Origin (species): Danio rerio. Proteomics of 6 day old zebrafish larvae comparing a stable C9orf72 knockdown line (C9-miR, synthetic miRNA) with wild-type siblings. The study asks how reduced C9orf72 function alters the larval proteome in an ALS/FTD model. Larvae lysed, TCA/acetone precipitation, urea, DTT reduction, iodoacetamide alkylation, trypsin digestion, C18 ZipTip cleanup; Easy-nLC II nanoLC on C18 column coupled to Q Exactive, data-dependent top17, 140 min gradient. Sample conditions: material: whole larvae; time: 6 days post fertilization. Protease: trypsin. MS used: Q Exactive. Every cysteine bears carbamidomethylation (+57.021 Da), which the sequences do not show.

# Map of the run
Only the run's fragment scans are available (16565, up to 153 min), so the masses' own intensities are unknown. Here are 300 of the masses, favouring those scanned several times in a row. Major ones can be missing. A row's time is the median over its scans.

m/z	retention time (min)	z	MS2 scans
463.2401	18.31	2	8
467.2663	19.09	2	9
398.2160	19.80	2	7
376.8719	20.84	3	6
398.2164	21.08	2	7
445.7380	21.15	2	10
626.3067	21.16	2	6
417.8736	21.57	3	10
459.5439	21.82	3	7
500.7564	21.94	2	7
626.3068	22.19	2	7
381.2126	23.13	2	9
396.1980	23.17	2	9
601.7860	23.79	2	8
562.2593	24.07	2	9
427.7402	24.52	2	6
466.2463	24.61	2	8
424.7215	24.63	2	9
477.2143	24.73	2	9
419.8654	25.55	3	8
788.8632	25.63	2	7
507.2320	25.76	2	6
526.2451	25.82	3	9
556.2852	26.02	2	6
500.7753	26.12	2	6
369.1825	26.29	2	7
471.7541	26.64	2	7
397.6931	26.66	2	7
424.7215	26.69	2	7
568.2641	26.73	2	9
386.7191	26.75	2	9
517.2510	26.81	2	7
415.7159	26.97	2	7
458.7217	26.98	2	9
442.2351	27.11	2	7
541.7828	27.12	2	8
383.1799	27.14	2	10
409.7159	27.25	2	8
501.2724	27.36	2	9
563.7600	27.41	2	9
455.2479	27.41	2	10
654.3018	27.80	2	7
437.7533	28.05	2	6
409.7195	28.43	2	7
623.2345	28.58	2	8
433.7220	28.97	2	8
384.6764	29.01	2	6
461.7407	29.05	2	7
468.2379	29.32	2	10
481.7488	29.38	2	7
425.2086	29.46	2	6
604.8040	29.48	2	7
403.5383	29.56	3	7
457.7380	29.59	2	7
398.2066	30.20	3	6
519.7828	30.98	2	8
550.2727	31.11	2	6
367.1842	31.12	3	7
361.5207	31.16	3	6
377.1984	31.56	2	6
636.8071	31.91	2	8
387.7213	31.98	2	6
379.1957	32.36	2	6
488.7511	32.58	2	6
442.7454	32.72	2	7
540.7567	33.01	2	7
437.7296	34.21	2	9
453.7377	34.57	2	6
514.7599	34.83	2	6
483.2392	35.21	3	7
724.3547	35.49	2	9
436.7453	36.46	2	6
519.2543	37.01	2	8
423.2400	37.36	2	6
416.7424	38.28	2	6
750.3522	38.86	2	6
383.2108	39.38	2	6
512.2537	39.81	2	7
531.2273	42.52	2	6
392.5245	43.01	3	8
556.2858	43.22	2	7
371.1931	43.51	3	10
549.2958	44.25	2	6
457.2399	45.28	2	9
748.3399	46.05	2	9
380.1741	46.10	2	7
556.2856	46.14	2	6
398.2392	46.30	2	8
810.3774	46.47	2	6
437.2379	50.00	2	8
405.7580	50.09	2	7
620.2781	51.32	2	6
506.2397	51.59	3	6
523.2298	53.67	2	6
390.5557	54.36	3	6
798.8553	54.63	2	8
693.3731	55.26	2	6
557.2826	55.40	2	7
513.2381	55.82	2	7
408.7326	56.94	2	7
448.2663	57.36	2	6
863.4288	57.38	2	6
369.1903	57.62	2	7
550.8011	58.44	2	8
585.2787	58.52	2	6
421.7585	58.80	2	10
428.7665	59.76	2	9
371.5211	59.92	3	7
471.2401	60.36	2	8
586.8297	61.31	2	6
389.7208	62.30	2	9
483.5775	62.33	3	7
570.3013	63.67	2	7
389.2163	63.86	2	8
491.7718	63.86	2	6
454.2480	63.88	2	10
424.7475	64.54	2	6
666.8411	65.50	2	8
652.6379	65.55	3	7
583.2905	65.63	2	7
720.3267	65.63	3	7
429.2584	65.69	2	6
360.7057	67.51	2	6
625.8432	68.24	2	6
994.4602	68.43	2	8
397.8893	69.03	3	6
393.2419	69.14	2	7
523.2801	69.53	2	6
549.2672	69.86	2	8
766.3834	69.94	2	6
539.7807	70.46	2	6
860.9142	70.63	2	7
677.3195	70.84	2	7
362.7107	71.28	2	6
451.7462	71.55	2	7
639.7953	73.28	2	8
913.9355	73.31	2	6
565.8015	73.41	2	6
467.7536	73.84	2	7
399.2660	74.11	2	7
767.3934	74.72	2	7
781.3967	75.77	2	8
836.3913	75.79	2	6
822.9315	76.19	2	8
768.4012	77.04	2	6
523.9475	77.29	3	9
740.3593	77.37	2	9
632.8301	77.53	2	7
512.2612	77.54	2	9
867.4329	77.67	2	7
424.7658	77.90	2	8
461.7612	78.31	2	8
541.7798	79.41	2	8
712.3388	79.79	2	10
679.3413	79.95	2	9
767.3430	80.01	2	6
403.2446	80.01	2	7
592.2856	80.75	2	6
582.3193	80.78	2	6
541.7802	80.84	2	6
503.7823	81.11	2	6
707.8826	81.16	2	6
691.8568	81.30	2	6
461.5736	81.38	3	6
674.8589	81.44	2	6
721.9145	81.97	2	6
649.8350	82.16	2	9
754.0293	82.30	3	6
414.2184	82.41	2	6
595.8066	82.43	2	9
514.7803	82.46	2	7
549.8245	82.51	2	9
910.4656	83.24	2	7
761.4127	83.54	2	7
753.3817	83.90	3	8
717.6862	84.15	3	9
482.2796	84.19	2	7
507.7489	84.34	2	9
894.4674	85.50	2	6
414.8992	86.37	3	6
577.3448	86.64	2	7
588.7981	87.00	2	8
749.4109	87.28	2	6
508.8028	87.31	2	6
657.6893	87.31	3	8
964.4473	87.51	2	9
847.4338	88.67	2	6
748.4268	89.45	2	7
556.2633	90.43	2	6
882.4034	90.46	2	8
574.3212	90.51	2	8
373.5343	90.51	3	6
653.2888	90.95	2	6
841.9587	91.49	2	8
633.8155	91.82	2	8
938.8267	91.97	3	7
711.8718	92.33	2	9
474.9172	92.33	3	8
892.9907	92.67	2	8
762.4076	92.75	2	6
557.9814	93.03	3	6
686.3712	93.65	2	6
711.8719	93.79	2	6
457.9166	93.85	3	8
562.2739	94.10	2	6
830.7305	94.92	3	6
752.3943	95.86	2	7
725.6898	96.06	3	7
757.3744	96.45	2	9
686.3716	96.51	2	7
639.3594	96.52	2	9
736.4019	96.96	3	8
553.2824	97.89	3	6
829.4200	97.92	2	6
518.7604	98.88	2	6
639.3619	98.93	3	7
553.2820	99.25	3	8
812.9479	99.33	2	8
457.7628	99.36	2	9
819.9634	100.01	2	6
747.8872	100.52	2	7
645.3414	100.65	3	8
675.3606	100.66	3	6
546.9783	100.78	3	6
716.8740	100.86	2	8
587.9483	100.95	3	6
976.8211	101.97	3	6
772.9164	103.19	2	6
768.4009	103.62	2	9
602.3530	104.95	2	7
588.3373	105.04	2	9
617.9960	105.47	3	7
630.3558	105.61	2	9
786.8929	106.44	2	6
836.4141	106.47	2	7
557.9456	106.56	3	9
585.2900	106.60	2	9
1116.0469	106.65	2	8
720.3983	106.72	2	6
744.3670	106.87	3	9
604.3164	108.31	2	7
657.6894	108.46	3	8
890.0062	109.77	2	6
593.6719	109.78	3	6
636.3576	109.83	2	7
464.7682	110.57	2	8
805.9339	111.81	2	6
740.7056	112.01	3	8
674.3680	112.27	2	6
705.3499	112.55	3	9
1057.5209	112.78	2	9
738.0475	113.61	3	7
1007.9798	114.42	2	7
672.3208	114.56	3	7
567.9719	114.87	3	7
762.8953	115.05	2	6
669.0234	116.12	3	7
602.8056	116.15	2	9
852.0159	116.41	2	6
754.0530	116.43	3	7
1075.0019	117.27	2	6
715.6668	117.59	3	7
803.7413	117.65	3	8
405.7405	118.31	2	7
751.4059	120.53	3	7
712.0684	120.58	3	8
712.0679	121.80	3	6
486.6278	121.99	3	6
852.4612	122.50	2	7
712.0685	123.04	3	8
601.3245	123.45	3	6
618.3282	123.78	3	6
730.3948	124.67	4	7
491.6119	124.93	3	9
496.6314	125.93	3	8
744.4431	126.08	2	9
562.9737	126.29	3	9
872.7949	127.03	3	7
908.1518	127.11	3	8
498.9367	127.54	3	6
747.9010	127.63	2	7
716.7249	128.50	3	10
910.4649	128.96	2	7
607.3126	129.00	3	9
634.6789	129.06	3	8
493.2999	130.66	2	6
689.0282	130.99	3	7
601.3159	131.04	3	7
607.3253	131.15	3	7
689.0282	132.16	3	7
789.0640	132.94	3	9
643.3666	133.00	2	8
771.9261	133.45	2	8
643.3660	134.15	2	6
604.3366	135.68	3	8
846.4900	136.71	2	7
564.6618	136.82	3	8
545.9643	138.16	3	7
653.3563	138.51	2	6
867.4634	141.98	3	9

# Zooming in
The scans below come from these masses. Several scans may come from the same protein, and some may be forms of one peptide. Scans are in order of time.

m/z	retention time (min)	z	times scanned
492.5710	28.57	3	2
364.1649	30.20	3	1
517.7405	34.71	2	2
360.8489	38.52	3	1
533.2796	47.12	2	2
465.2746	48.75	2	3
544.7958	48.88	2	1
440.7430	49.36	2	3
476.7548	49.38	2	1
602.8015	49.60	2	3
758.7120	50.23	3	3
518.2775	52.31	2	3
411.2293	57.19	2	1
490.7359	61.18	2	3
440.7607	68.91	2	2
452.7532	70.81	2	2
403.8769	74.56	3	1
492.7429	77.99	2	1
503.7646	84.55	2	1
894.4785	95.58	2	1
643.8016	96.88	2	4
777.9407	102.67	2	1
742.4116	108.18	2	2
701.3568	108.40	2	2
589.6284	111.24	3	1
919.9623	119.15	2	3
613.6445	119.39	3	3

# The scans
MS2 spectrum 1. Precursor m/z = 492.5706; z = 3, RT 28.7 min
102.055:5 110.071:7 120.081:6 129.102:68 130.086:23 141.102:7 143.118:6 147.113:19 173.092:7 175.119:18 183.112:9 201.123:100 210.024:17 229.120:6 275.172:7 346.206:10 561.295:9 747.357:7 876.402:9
Fragment matches:
147.113  y1
275.172  y3
346.206  y4
561.295  y6
747.357  y8
876.402  y9
229.120  b2
129.102  y1-H2O
130.086  y1-NH3
201.123  a2
102.055  immonium E
Potential peptides:
1. DLQDKEGESQAGAK	99%
From: Dynein, cytoplasmic 1, intermediate chain 2a-like isoform X1 (dync1i2b, A0A8M3B334)

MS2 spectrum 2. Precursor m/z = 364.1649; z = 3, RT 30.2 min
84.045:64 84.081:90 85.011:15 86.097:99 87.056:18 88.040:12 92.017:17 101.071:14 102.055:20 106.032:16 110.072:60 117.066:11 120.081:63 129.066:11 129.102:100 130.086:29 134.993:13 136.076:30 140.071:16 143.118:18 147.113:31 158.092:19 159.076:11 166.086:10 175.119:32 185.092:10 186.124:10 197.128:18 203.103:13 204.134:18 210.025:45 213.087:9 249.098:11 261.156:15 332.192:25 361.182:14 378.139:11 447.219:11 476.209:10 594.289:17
Fragment matches:
147.113  y1
204.134  y2
261.156  y3
332.192  y4
447.219  y5
594.289  y6
129.102  y1-H2O
130.086  y1-NH3
186.124  y2-H2O
213.087  b2-H2O
203.103  a2
84.045  immonium E-H2O
84.081  immonium K-NH3
88.040  immonium D
102.055  immonium E
110.072  immonium H
120.081  immonium F
Potential peptides:
1. TEEHFDAGGK	99%
From: Angiotensin-converting enzyme (ace, E7FFA5)

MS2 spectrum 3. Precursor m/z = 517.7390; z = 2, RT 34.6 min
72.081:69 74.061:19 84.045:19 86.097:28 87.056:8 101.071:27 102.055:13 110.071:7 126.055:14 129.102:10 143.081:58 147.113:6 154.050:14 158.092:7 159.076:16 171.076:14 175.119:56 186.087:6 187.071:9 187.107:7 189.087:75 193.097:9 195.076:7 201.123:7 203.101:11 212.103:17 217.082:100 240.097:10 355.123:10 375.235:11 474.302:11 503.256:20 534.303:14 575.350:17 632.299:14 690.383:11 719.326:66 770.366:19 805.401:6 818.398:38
Fragment matches:
175.119  y1
503.256  y4
632.299  y5
719.326  y6
818.398  y7
217.082  b2
158.092  y1-NH3
189.087  a2
187.107  VS internal
72.081  immonium V
84.045  immonium E-H2O
87.056  immonium N
102.055  immonium E
Potential peptides:
1. SEVSENVDR	99%
From: Nebulin isoform X1 (neb, A0AC58GGB3)

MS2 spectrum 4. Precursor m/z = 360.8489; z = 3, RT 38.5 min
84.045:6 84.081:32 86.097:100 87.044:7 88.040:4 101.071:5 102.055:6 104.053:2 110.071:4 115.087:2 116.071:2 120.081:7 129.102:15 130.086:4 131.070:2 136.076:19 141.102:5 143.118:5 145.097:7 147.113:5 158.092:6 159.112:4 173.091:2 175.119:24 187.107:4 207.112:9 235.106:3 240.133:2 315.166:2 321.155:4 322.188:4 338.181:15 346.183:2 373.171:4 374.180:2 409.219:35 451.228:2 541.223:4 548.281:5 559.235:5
Fragment matches:
175.119  y1
338.181  y2
409.219  y3
373.171  b3
559.235  b5
158.092  y1-NH3
321.155  y2-NH3
240.133  b2-H2O
541.223  b5-H2O
207.112  AY-CO internal
235.106  AY internal
84.045  immonium E-H2O
84.081  immonium K-NH3
86.097  immonium L/I
88.040  immonium D
102.055  immonium E
136.076  immonium Y
Potential peptides:
1. KEDEGIAYR	99%
From: Peroxiredoxin-1 (prdx2, Q6DGJ6)

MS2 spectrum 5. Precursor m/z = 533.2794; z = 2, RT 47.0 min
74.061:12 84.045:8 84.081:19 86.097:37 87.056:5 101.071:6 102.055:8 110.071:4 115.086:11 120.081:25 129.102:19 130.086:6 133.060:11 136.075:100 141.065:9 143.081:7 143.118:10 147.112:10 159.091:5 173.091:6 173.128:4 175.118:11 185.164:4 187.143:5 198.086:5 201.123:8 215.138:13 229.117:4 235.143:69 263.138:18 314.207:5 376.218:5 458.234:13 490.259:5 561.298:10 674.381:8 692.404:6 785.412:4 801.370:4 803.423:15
Fragment matches:
147.112  y1
376.218  y4
490.259  y5
561.298  y6
674.381  y7
803.423  y8
263.138  b2
129.102  y1-H2O
130.086  y1-NH3
201.123  y2-NH3
785.412  y8-H2O
235.143  a2
115.086  AA-CO internal
143.081  AA internal
229.117  VE internal
84.045  immonium E-H2O
84.081  immonium K-NH3
86.097  immonium L/I
87.056  immonium N
102.055  immonium E
136.075  immonium Y
Potential peptides:
1. YVELANSAAK	90%
From: Angiotensin-converting enzyme (ace, E7FFA5)

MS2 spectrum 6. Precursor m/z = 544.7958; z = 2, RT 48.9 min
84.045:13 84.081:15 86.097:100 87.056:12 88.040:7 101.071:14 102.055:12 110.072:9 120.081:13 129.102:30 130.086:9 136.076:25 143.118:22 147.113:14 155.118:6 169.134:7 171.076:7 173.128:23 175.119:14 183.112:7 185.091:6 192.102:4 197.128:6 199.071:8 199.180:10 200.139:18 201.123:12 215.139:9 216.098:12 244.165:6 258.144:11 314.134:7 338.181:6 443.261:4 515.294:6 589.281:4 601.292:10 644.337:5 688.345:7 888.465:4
Fragment matches:
147.113  y1
244.165  y2
589.281  y5
688.345  y6
888.465  y8
201.123  b2
129.102  y1-H2O
130.086  y1-NH3
183.112  b2-H2O
173.128  a2
314.134  ESP internal
84.045  immonium E-H2O
84.081  immonium K-NH3
86.097  immonium L/I
102.055  immonium E
Potential peptides:
1. LSTVVEESPK	99%
From: Angiotensin-converting enzyme (ace, E7FFA5)

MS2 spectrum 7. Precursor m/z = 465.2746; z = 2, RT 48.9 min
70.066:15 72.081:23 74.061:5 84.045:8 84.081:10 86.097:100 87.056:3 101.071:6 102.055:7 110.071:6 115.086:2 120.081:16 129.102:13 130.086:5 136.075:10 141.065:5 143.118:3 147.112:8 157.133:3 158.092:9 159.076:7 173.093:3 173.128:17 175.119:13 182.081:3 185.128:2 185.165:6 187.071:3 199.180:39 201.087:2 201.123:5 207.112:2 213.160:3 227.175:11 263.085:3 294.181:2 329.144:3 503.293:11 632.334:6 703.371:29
Fragment matches:
175.119  y1
503.293  y5
632.334  y6
703.371  y7
227.175  b2
158.092  y1-NH3
199.180  a2
157.133  IA-CO internal
159.076  EG-CO internal
173.093  AE-CO internal
173.128  VT-CO internal
185.128  IA internal
187.071  EG internal
201.087  AE internal
201.123  VT internal
329.144  AEGA internal
72.081  immonium V
74.061  immonium T
84.045  immonium E-H2O
86.097  immonium L/I
102.055  immonium E
Potential peptides:
1. LIAEGAVTR	99%
From: 2-oxoglutarate dehydrogenase complex component E1 (ogdha, A0A8M2BJT5)

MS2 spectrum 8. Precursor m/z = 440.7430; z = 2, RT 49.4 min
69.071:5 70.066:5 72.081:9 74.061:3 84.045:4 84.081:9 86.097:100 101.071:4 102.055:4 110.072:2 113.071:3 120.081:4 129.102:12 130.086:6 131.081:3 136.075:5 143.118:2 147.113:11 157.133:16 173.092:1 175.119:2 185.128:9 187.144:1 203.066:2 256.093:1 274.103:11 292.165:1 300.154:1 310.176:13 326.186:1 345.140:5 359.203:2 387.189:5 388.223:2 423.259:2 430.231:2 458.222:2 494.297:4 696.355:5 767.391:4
Fragment matches:
147.113  y1
310.176  y2
423.259  y3
494.297  y4
696.355  y6
767.391  y7
185.128  b2
387.189  b4
458.222  b5
129.102  y1-H2O
130.086  y1-NH3
292.165  y2-H2O
157.133  a2
430.231  a5
203.066  SD internal
256.093  ASD-H2O internal
274.103  ASD internal
300.154  DAL internal
345.140  ASDA internal
84.081  immonium K-NH3
86.097  immonium L/I
136.075  immonium Y
Potential peptides:
1. IASDALYK	99%
From: Nebulin isoform X1 (neb, A0AC58GGB3)

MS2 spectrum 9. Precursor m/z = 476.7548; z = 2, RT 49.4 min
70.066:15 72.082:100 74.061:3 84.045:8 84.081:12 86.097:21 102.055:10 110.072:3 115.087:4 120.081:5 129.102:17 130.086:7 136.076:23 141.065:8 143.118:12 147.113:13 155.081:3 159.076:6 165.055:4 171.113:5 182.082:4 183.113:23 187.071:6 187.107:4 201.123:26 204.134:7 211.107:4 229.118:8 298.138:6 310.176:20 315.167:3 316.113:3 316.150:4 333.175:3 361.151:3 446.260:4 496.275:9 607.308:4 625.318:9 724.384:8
Fragment matches:
147.113  y1
310.176  y2
724.384  y6
229.118  b2
316.150  b3
129.102  y1-H2O
130.086  y1-NH3
211.107  b2-H2O
298.138  b3-H2O
625.318  b6-H2O
201.123  a2
72.082  immonium V
84.081  immonium K-NH3
86.097  immonium L/I
136.076  immonium Y
Potential peptides:
1. DLSDIVYK	50%
From: Nebulin isoform X1 (neb, A0AC58GGB3), if the peptide is right

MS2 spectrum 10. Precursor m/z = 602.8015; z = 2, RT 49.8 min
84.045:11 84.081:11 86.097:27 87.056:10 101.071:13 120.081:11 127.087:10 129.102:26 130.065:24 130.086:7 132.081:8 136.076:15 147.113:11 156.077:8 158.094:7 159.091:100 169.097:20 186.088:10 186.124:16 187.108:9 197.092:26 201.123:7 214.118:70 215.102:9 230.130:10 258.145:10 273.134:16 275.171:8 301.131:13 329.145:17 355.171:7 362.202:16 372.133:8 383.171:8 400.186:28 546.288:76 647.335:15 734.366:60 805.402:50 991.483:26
Fragment matches:
147.113  y1
275.171  y2
362.202  y3
546.288  y5
647.335  y6
734.366  y7
805.402  y8
991.483  y9
214.118  b2
129.102  y1-H2O
130.086  y1-NH3
258.145  y2-NH3
197.092  b2-NH3
383.171  b3-NH3
186.124  a2
273.134  NW-CO internal
301.131  NW internal
84.045  immonium Q-NH3
84.081  immonium K-NH3
87.056  immonium N
101.071  immonium Q
159.091  immonium W
Potential peptides:
1. VNWASTPSSQK	98%
From: Cytotoxic granule-associated RNA-binding protein 1,-like (tia1l, Q7ZVM6)

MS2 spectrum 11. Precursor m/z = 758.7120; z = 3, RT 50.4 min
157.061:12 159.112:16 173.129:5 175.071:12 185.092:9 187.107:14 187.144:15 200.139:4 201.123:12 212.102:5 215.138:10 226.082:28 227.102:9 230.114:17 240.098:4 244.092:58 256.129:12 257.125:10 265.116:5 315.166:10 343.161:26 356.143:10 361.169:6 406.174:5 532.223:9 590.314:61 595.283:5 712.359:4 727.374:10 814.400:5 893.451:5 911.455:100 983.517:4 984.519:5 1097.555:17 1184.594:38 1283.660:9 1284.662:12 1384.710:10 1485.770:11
Fragment matches:
590.314  y6
727.374  y7
814.400  y8
911.455  y9
1097.555  y11
1184.594  y12
1283.660  y13
1384.710  y14
1485.770  y15
175.071  b2
361.169  b4
187.107  y2-NH3
893.451  y9-H2O
157.061  b2-H2O
244.092  b3-H2O
343.161  b4-H2O
173.129  TV-CO internal
185.092  PS internal
201.123  TV internal
212.102  TQ-H2O internal
230.114  TQ internal
257.125  QQ internal
1284.662  y13 isotope
Potential peptides:
1. SSSVATQQTTVSSVPSHPSTTGK	99%
From: Nebulin isoform X1 (neb, A0AC58GGB3)

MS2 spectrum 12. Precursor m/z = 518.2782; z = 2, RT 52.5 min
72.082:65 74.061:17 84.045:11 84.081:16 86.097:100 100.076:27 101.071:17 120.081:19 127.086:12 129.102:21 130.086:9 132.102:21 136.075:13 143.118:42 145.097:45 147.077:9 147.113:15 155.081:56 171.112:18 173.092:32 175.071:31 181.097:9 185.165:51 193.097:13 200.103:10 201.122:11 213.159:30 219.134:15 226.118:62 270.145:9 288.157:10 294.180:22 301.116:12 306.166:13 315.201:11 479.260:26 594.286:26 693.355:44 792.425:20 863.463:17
Fragment matches:
147.113  y1
294.180  y2
479.260  y4
594.286  y5
693.355  y6
792.425  y7
863.463  y8
173.092  b2
129.102  y1-H2O
130.086  y1-NH3
155.081  b2-H2O
226.118  b3-H2O
145.097  a2
143.118  AV-CO internal
171.112  AV internal
301.116  DGQ internal
72.082  immonium V
74.061  immonium T
84.045  immonium Q-NH3
84.081  immonium K-NH3
101.071  immonium Q
120.081  immonium F
Potential peptides:
1. ATAVVDGQFK	99%
From: Peroxiredoxin-1 (prdx2, Q6DGJ6)

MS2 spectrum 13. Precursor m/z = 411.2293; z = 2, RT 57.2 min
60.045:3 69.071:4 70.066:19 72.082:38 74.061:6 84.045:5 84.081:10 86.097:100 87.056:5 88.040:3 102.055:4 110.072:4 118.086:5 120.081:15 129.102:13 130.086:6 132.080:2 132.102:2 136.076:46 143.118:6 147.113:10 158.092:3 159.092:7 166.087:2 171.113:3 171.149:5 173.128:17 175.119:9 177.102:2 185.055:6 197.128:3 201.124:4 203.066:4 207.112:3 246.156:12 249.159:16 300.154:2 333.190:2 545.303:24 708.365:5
Fragment matches:
175.119  y1
246.156  y2
545.303  y5
708.365  y6
158.092  y1-NH3
249.159  a2
143.118  GL-CO internal
171.113  GL internal
300.154  GLE internal
84.045  immonium E-H2O
86.097  immonium L/I
102.055  immonium E
136.076  immonium Y
Potential peptides:
1. IYGLEAR	90%
From: Angiotensin-converting enzyme (ace, E7FFA5)

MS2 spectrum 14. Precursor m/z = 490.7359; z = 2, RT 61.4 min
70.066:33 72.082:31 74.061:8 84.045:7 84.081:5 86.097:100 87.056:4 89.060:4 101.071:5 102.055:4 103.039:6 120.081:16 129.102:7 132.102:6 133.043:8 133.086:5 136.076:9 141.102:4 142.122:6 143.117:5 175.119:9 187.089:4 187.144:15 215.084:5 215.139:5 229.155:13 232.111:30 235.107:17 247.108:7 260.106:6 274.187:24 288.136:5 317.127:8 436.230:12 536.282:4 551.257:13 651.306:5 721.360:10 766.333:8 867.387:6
Fragment matches:
175.119  y1
274.187  y2
536.282  y4
651.306  y5
766.333  y6
867.387  y7
215.139  b2
187.144  a2
72.082  immonium V
74.061  immonium T
86.097  immonium L/I
120.081  immonium F
Potential peptides:
1. ITDDFDVR	90%
From: 2-oxoglutarate dehydrogenase complex component E1 (ogdha, A0A8M2BJT5)

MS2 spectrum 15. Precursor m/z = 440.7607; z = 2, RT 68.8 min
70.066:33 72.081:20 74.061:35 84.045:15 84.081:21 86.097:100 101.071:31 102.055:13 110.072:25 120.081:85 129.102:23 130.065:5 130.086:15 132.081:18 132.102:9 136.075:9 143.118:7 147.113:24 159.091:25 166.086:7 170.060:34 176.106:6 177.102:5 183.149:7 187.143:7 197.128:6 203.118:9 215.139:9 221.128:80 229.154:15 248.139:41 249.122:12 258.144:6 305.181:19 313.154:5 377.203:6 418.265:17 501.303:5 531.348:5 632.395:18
Fragment matches:
147.113  y1
305.181  y3
418.265  y4
531.348  y5
632.395  y6
249.122  b2
129.102  y1-H2O
130.086  y1-NH3
74.061  a1
221.128  a2
187.143  TI-CO internal
197.128  TI-H2O internal
215.139  TI internal
84.081  immonium K-NH3
86.097  immonium L/I
120.081  immonium F
Potential peptides:
1. TFTIIGTK	99%
From: Uncharacterized protein (LOC100330916, A0AC58G479)

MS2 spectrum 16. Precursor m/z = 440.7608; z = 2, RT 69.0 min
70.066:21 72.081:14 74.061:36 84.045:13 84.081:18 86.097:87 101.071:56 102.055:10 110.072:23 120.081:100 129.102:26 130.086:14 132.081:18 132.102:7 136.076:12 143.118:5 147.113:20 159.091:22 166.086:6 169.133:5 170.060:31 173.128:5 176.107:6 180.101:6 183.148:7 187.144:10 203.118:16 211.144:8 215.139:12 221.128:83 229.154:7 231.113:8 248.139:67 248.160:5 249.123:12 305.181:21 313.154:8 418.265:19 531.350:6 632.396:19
Same precursor as scan 15 and at about the same time. Shared peaks include that scan's b2, y1, y3, y4, y5 and y6.
Fragment matches:
147.113  y1
248.160  y2
305.181  y3
418.265  y4
531.350  y5
632.396  y6
249.123  b2
129.102  y1-H2O
130.086  y1-NH3
231.113  b2-H2O
74.061  a1
221.128  a2
187.144  TI-CO internal
215.139  TI internal
84.081  immonium K-NH3
86.097  immonium L/I
120.081  immonium F
Potential peptides:
1. TFTIIGTK	99%
From: Uncharacterized protein (LOC100330916, A0AC58G479)

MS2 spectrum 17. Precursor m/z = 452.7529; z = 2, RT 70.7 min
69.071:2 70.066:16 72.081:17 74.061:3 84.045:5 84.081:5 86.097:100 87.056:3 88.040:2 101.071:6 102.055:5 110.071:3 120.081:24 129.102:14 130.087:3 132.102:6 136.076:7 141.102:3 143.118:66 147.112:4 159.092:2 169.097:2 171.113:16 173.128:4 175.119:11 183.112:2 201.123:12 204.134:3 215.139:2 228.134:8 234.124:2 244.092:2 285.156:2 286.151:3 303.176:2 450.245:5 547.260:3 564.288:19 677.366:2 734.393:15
Fragment matches:
175.119  y1
303.176  y2
450.245  y3
564.288  y4
677.366  y5
734.393  y6
171.113  b2
228.134  b3
286.151  y2-NH3
547.260  y4-NH3
143.118  a2
285.156  GIN internal
84.045  immonium Q-NH3
86.097  immonium L/I
87.056  immonium N
101.071  immonium Q
120.081  immonium F
Potential peptides:
1. GLGINFQR	99%
From: Uncharacterized protein (LOC100330916, A0AC58G479)

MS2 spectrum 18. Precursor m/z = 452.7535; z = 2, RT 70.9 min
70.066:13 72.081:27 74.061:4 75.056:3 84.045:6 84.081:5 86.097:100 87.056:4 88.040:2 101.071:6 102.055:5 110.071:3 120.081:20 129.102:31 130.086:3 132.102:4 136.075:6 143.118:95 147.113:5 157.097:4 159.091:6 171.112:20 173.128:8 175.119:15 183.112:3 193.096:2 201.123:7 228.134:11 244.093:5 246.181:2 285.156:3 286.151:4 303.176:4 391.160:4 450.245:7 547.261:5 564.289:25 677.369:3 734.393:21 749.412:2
The same precursor as scan 17 and at about the same time. The peaks in common include scan 17's b2, b3, y1, y2, y3, y4, y5 and y6.
Fragment matches:
175.119  y1
303.176  y2
450.245  y3
564.289  y4
677.369  y5
734.393  y6
171.112  b2
228.134  b3
286.151  y2-NH3
547.261  y4-NH3
143.118  a2
285.156  GIN internal
84.045  immonium Q-NH3
86.097  immonium L/I
87.056  immonium N
101.071  immonium Q
120.081  immonium F
Potential peptides:
1. GLGINFQR	99%
From: Uncharacterized protein (LOC100330916, A0AC58G479)

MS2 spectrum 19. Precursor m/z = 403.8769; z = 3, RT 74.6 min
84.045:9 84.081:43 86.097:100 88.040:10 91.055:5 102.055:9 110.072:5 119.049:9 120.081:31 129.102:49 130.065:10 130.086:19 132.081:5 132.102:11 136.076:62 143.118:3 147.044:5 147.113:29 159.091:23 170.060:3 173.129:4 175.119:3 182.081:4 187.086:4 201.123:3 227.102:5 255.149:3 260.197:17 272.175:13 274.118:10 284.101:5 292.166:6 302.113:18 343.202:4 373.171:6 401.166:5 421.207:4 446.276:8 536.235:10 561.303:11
Fragment matches:
147.113  y1
260.197  y2
446.276  y3
561.303  y4
292.166  b2
421.207  b3
536.235  b4
129.102  y1-H2O
130.086  y1-NH3
274.118  DW-CO internal
302.113  DW internal
373.171  KED internal
84.045  immonium E-H2O
84.081  immonium K-NH3
86.097  immonium L/I
88.040  immonium D
102.055  immonium E
136.076  immonium Y
159.091  immonium W
Potential peptides:
1. YKEDLDWIK	99%
From: Nebulin isoform X1 (neb, A0AC58GGB3)

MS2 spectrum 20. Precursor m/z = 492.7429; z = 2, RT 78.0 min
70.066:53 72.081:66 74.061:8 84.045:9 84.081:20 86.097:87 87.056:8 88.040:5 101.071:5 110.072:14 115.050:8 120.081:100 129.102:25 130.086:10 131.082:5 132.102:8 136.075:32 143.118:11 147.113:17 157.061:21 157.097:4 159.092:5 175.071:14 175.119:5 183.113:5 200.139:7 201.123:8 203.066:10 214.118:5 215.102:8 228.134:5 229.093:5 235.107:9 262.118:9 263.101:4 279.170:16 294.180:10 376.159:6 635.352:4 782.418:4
Fragment matches:
147.113  y1
294.180  y2
635.352  y5
782.418  y6
203.066  b2
129.102  y1-H2O
130.086  y1-NH3
175.071  a2
376.159  FNN internal
84.081  immonium K-NH3
86.097  immonium L/I
87.056  immonium N
88.040  immonium D
120.081  immonium F
Potential peptides:
1. SDFNNIFK	99%
From: Nebulin isoform X1 (neb, A0AC58GGB3)

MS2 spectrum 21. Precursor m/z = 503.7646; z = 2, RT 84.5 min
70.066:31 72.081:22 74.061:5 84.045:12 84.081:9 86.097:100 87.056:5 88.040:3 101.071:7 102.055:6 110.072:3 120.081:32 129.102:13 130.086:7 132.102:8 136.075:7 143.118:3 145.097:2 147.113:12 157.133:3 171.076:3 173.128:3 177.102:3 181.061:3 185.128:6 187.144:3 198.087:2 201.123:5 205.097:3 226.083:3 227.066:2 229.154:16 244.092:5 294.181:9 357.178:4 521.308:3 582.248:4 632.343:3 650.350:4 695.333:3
Fragment matches:
147.113  y1
294.181  y2
521.308  y4
650.350  y5
244.092  b2
357.178  b3
129.102  y1-H2O
130.086  y1-NH3
632.343  y5-H2O
226.083  b2-H2O
227.066  b2-NH3
582.248  b5-H2O
695.333  b6-H2O
101.071  a1
84.045  immonium E-H2O
84.081  immonium K-NH3
86.097  immonium L/I
87.056  immonium N
88.040  immonium D
102.055  immonium E
120.081  immonium F
Potential peptides:
1. QDLENLFK	99%
From: Angiotensin-converting enzyme (ace, E7FFA5)

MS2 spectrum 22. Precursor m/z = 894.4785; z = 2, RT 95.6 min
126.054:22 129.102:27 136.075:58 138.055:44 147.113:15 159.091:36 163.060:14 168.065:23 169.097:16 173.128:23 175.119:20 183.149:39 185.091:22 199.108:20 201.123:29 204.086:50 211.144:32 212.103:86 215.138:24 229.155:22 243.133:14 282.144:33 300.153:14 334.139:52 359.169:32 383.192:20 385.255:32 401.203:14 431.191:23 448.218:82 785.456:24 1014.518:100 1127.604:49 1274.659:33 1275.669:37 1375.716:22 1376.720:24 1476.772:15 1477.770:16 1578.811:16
Fragment matches:
175.119  y1
385.255  y3
785.456  y7
1014.518  y10
1127.604  y11
1274.659  y12
1375.716  y13
1476.772  y14
211.144  b2
183.149  a2
282.144  PTT-H2O internal
300.153  PTT internal
401.203  PTTT internal
1275.669  y12 isotope
1376.720  y13 isotope
1477.770  y14 isotope
Potential peptides:
1. LPTTTFIGGDESALPLR	99%
From: 2-oxoglutarate dehydrogenase complex component E1 (ogdha, A0A8M2BJT5)

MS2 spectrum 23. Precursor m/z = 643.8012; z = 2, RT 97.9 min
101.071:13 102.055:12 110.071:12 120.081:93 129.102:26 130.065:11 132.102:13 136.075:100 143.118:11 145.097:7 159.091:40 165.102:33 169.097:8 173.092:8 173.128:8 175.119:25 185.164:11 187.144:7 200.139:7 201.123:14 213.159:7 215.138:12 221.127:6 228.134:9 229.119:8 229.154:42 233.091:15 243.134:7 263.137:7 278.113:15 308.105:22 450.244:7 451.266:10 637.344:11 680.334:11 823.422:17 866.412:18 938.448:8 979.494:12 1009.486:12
Fragment matches:
175.119  y1
451.266  y3
637.344  y4
823.422  y5
938.448  y6
1009.486  y7
278.113  b2
136.075  immonium Y
159.091  immonium W
Potential peptides:
1. YNADWWYLR	99%
From: Angiotensin-converting enzyme (ace, E7FFA5)

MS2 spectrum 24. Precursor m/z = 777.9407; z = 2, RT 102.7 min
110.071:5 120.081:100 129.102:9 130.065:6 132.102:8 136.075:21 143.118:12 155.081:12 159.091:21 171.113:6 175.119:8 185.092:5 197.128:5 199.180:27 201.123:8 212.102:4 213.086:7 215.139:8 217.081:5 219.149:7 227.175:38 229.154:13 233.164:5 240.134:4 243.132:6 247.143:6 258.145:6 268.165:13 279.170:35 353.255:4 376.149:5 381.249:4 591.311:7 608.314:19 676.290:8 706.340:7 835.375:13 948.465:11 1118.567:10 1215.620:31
Fragment matches:
175.119  y1
591.311  y5
706.340  y6
835.375  y7
948.465  y8
1118.567  y10
1215.620  y11
608.314  y11^2+
227.175  b2
199.180  a2
268.165  IPG internal
381.249  LIPG internal
Potential peptides:
1. ILIPGLLEDETSVR	99%
From: Uncharacterized protein (LOC100330916, A0AC58G479)

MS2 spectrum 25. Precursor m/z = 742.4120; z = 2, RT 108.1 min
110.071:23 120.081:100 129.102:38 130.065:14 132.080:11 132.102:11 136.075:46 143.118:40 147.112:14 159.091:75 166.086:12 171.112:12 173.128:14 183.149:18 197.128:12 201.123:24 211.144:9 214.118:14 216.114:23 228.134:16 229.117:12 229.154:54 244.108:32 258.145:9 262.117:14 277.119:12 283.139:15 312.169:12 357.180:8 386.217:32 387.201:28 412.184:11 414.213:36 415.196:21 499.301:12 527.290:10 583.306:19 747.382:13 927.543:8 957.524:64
Fragment matches:
147.112  y1
747.382  y7
957.524  y9
171.112  b2
228.134  b3
414.213  b4
129.102  y1-H2O
258.145  y2-H2O
143.118  a2
386.217  a4
583.306  PIGSLD internal
159.091  immonium W
Potential peptides:
1. GIGWIPIGSLDVEK	90%
From: Nebulin isoform X1 (neb, A0AC58GGB3)

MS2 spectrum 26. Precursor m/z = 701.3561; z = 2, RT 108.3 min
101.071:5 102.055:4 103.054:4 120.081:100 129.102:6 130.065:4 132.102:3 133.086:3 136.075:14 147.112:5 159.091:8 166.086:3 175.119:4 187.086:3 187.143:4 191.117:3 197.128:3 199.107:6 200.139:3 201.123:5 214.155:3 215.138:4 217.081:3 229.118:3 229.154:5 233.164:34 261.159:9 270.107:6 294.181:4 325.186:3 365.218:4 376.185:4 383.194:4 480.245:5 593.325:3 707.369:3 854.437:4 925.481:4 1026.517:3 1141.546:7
Fragment matches:
147.112  y1
294.181  y2
365.218  y3
480.245  y4
593.325  y5
707.369  y6
854.437  y7
925.481  y8
1026.517  y9
1141.546  y10
261.159  b2
376.185  b3
129.102  y1-H2O
233.164  a2
201.123  LD-CO internal
217.081  DT internal
229.118  LD internal
120.081  immonium F
Potential peptides:
1. FLDTAFNLDAFK	99%
From: 2-oxoglutarate dehydrogenase complex component E1 (ogdha, A0A8M2BJT5)

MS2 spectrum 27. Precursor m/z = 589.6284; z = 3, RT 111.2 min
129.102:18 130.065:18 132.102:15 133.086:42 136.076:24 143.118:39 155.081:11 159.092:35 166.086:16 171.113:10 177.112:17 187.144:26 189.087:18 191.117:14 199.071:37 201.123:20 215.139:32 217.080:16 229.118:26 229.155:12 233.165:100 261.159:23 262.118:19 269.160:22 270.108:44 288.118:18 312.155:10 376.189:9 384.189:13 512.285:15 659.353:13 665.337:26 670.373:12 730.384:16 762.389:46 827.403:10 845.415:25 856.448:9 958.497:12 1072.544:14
Against scan 26, this peptide measures about 365.17 Da heavier. Shared peaks include that scan's b2 and b3. Moved by the same mass: scan 26's y1 to 512.285 (y4 here), y2 to 659.353 (y5 here), y3 to 730.384 (y6 here), y4 to 845.415 (y7 here), y5 to 958.497 (y8 here).
Fragment matches:
132.102  y1
269.160  y2
384.189  y3
512.285  y4
659.353  y5
730.384  y6
845.415  y7
958.497  y8
1072.544  y9
261.159  b2
376.189  b3
827.403  y7-H2O
233.165  a2
270.108  DTA-H2O internal
288.118  DTA internal
Potential peptides:
1. FLDTAFNLDAFKDHI	99%
From: 2-oxoglutarate dehydrogenase complex component E1 (ogdha, A0A8M2BJT5)

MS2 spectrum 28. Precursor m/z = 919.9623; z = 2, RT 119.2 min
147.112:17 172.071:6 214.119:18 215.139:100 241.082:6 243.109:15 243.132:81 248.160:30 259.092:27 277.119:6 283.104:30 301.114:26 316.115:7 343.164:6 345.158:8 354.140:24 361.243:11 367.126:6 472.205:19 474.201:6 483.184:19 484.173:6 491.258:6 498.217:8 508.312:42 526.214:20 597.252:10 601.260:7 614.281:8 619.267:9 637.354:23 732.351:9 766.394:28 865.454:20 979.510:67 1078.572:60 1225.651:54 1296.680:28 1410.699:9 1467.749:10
Fragment matches:
147.112  y1
248.160  y2
361.243  y3
508.312  y4
637.354  y5
766.394  y6
865.454  y7
979.510  y8
1078.572  y9
1225.651  y10
1296.680  y11
1467.749  y13
243.132  b2
614.281  b6
526.214  b5-NH3
597.252  b6-NH3
215.139  a2
172.071  GN internal
214.119  VN internal
241.082  EE-H2O internal
243.109  GNA internal
259.092  EE internal
277.119  EF internal
283.104  EGN-H2O internal
301.114  EGN internal
316.115  EEG internal
472.205  NVEE internal
Potential peptides:
1. LEEGNAFVNVEEFLTK	99%
From: Uncharacterized protein (LOC100330916, A0AC58G479)

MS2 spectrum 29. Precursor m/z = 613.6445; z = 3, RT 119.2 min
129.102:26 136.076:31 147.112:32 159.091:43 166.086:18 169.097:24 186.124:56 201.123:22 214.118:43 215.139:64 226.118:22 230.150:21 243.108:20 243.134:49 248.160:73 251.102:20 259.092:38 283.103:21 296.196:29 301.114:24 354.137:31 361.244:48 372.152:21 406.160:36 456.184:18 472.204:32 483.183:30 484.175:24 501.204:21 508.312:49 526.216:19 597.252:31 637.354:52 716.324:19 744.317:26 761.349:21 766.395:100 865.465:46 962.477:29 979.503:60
Same neutral mass as scan 28, at another charge and at about the same time. Shared peaks include scan 28's y1, y2, y3, y4, y5, y6, y7 and y8.
Fragment matches:
147.112  y1
248.160  y2
361.244  y3
508.312  y4
637.354  y5
766.395  y6
865.465  y7
979.503  y8
243.134  b2
761.349  b7
129.102  y1-H2O
230.150  y2-H2O
962.477  y8-NH3
526.216  b5-NH3
597.252  b6-NH3
744.317  b7-NH3
215.139  a2
186.124  VN-CO internal
214.118  VN internal
243.108  GNA internal
259.092  EE internal
283.103  EGN-H2O internal
301.114  EGN internal
372.152  EGNA internal
406.160  EEF internal
472.204  NVEE internal
Potential peptides:
1. LEEGNAFVNVEEFLTK	99%
From: Uncharacterized protein (LOC100330916, A0AC58G479)

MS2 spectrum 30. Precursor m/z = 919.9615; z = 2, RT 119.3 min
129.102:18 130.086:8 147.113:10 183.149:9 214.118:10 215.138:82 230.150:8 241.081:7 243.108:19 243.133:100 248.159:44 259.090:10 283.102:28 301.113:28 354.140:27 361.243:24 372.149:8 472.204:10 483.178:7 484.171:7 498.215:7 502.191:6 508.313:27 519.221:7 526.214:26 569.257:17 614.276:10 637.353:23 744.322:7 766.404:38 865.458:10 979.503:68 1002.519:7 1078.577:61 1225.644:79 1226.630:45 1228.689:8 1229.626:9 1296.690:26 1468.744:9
Same precursor as scan 28 and at about the same time. The peaks in common include that scan's y4, y5, y6, y7, y8, y9, y10 and y11.
Fragment matches:
147.113  y1
248.159  y2
361.243  y3
508.313  y4
637.353  y5
766.404  y6
865.458  y7
979.503  y8
1078.577  y9
1225.644  y10
1296.690  y11
243.133  b2
614.276  b6
129.102  y1-H2O
130.086  y1-NH3
230.150  y2-H2O
526.214  b5-NH3
744.322  b7-NH3
215.138  a2
214.118  VN internal
241.081  EE-H2O internal
243.108  GNA internal
259.090  EE internal
283.102  EGN-H2O internal
301.113  EGN internal
372.149  EGNA internal
472.204  NVEE internal
Potential peptides:
1. LEEGNAFVNVEEFLTK	99%
From: Uncharacterized protein (LOC100330916, A0AC58G479)

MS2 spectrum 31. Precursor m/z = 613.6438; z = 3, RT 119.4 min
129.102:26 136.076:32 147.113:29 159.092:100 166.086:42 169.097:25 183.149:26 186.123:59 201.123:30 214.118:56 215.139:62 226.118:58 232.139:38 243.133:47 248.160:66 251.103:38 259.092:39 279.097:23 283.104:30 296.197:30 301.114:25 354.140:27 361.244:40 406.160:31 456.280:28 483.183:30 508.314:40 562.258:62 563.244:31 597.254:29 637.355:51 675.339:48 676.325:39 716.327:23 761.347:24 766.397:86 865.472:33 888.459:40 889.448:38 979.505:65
The same neutral mass as scan 28, at another charge and at about the same time. Shared peaks include that scan's y1, y2, y3, y4, y5, y6, y7 and y8.
Fragment matches:
147.113  y1
248.160  y2
361.244  y3
508.314  y4
637.355  y5
766.397  y6
865.472  y7
979.505  y8
243.133  b2
761.347  b7
129.102  y1-H2O
597.254  b6-NH3
215.139  a2
283.104  EGN-H2O internal
301.114  EGN internal
406.160  EEF internal
Potential peptides:
1. LEEGNAFVNVEEFLTK	99%
From: Uncharacterized protein (LOC100330916, A0AC58G479)

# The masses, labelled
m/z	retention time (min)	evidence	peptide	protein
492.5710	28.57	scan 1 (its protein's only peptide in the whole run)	DLQDKEGESQAGAK	dync1i2b (rests on one peptide)
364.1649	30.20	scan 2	TEEHFDAGGK	ace
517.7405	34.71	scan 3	SEVSENVDR	neb
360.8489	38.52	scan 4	KEDEGIAYR	prdx2
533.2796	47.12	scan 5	YVELANSAAK	ace
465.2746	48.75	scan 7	LIAEGAVTR	ogdha
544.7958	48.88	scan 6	LSTVVEESPK	ace
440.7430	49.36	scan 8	IASDALYK	neb
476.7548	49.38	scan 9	DLSDIVYK (uncertain)	neb, if the peptide is right
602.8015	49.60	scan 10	VNWASTPSSQK	tia1l
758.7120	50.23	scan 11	SSSVATQQTTVSSVPSHPSTTGK	neb
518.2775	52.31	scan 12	ATAVVDGQFK	prdx2
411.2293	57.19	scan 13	IYGLEAR	ace
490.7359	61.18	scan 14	ITDDFDVR	ogdha
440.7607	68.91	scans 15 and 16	TFTIIGTK	Uncharacterized protein (A0AC58G479)
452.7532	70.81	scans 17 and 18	GLGINFQR	Uncharacterized protein (A0AC58G479)
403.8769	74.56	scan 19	YKEDLDWIK	neb
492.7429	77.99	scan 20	SDFNNIFK	neb
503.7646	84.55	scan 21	QDLENLFK	ace
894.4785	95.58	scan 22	LPTTTFIGGDESALPLR	ogdha
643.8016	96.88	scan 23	YNADWWYLR	ace
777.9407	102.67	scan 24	ILIPGLLEDETSVR	Uncharacterized protein (A0AC58G479)
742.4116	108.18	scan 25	GIGWIPIGSLDVEK	neb
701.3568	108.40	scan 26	FLDTAFNLDAFK	ogdha
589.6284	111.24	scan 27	FLDTAFNLDAFKDHI	ogdha
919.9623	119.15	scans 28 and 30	LEEGNAFVNVEEFLTK	Uncharacterized protein (A0AC58G479)
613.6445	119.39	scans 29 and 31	LEEGNAFVNVEEFLTK	Uncharacterized protein (A0AC58G479)

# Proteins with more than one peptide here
- Scans 2, 5, 6, 13, 21 and 23: 6 peptides of Angiotensin-converting enzyme (ace, E7FFA5). These scans cover residues 266-273, 516-524, 537-546, 727-733, 833-842 and 1259-1268 of its 1324 residues.
- Scans 3, 8, 11, 19, 20 and 25: 6 peptides of Nebulin isoform X1 (neb, A0AC58GGB3). These scans cover residues 1166-1173, 1906-1919, 2068-2075, 5063-5071, 6216-6224 and 6249-6271 of its 6327 residues. Scan 9 may belong here too.
- Scans 4 and 12: 2 peptides of Peroxiredoxin-1 (prdx2, Q6DGJ6). These scans cover residues 17-26 and 119-127 of its 197 residues.
- Scans 7, 14, 22, 26 and 27: 5 peptides of 2-oxoglutarate dehydrogenase complex component E1 (ogdha, A0A8M2BJT5). These scans cover residues 220-236, 576-584, 844-851 and 1040-1054 of its 1054 residues.
- Scans 15, 16, 17, 18, 24, 28, 29, 30 and 31: 4 peptides of Uncharacterized protein (LOC100330916, A0AC58G479). These scans cover residues 235-250, 272-279, 957-964 and 11152-11165 of its 12592 residues.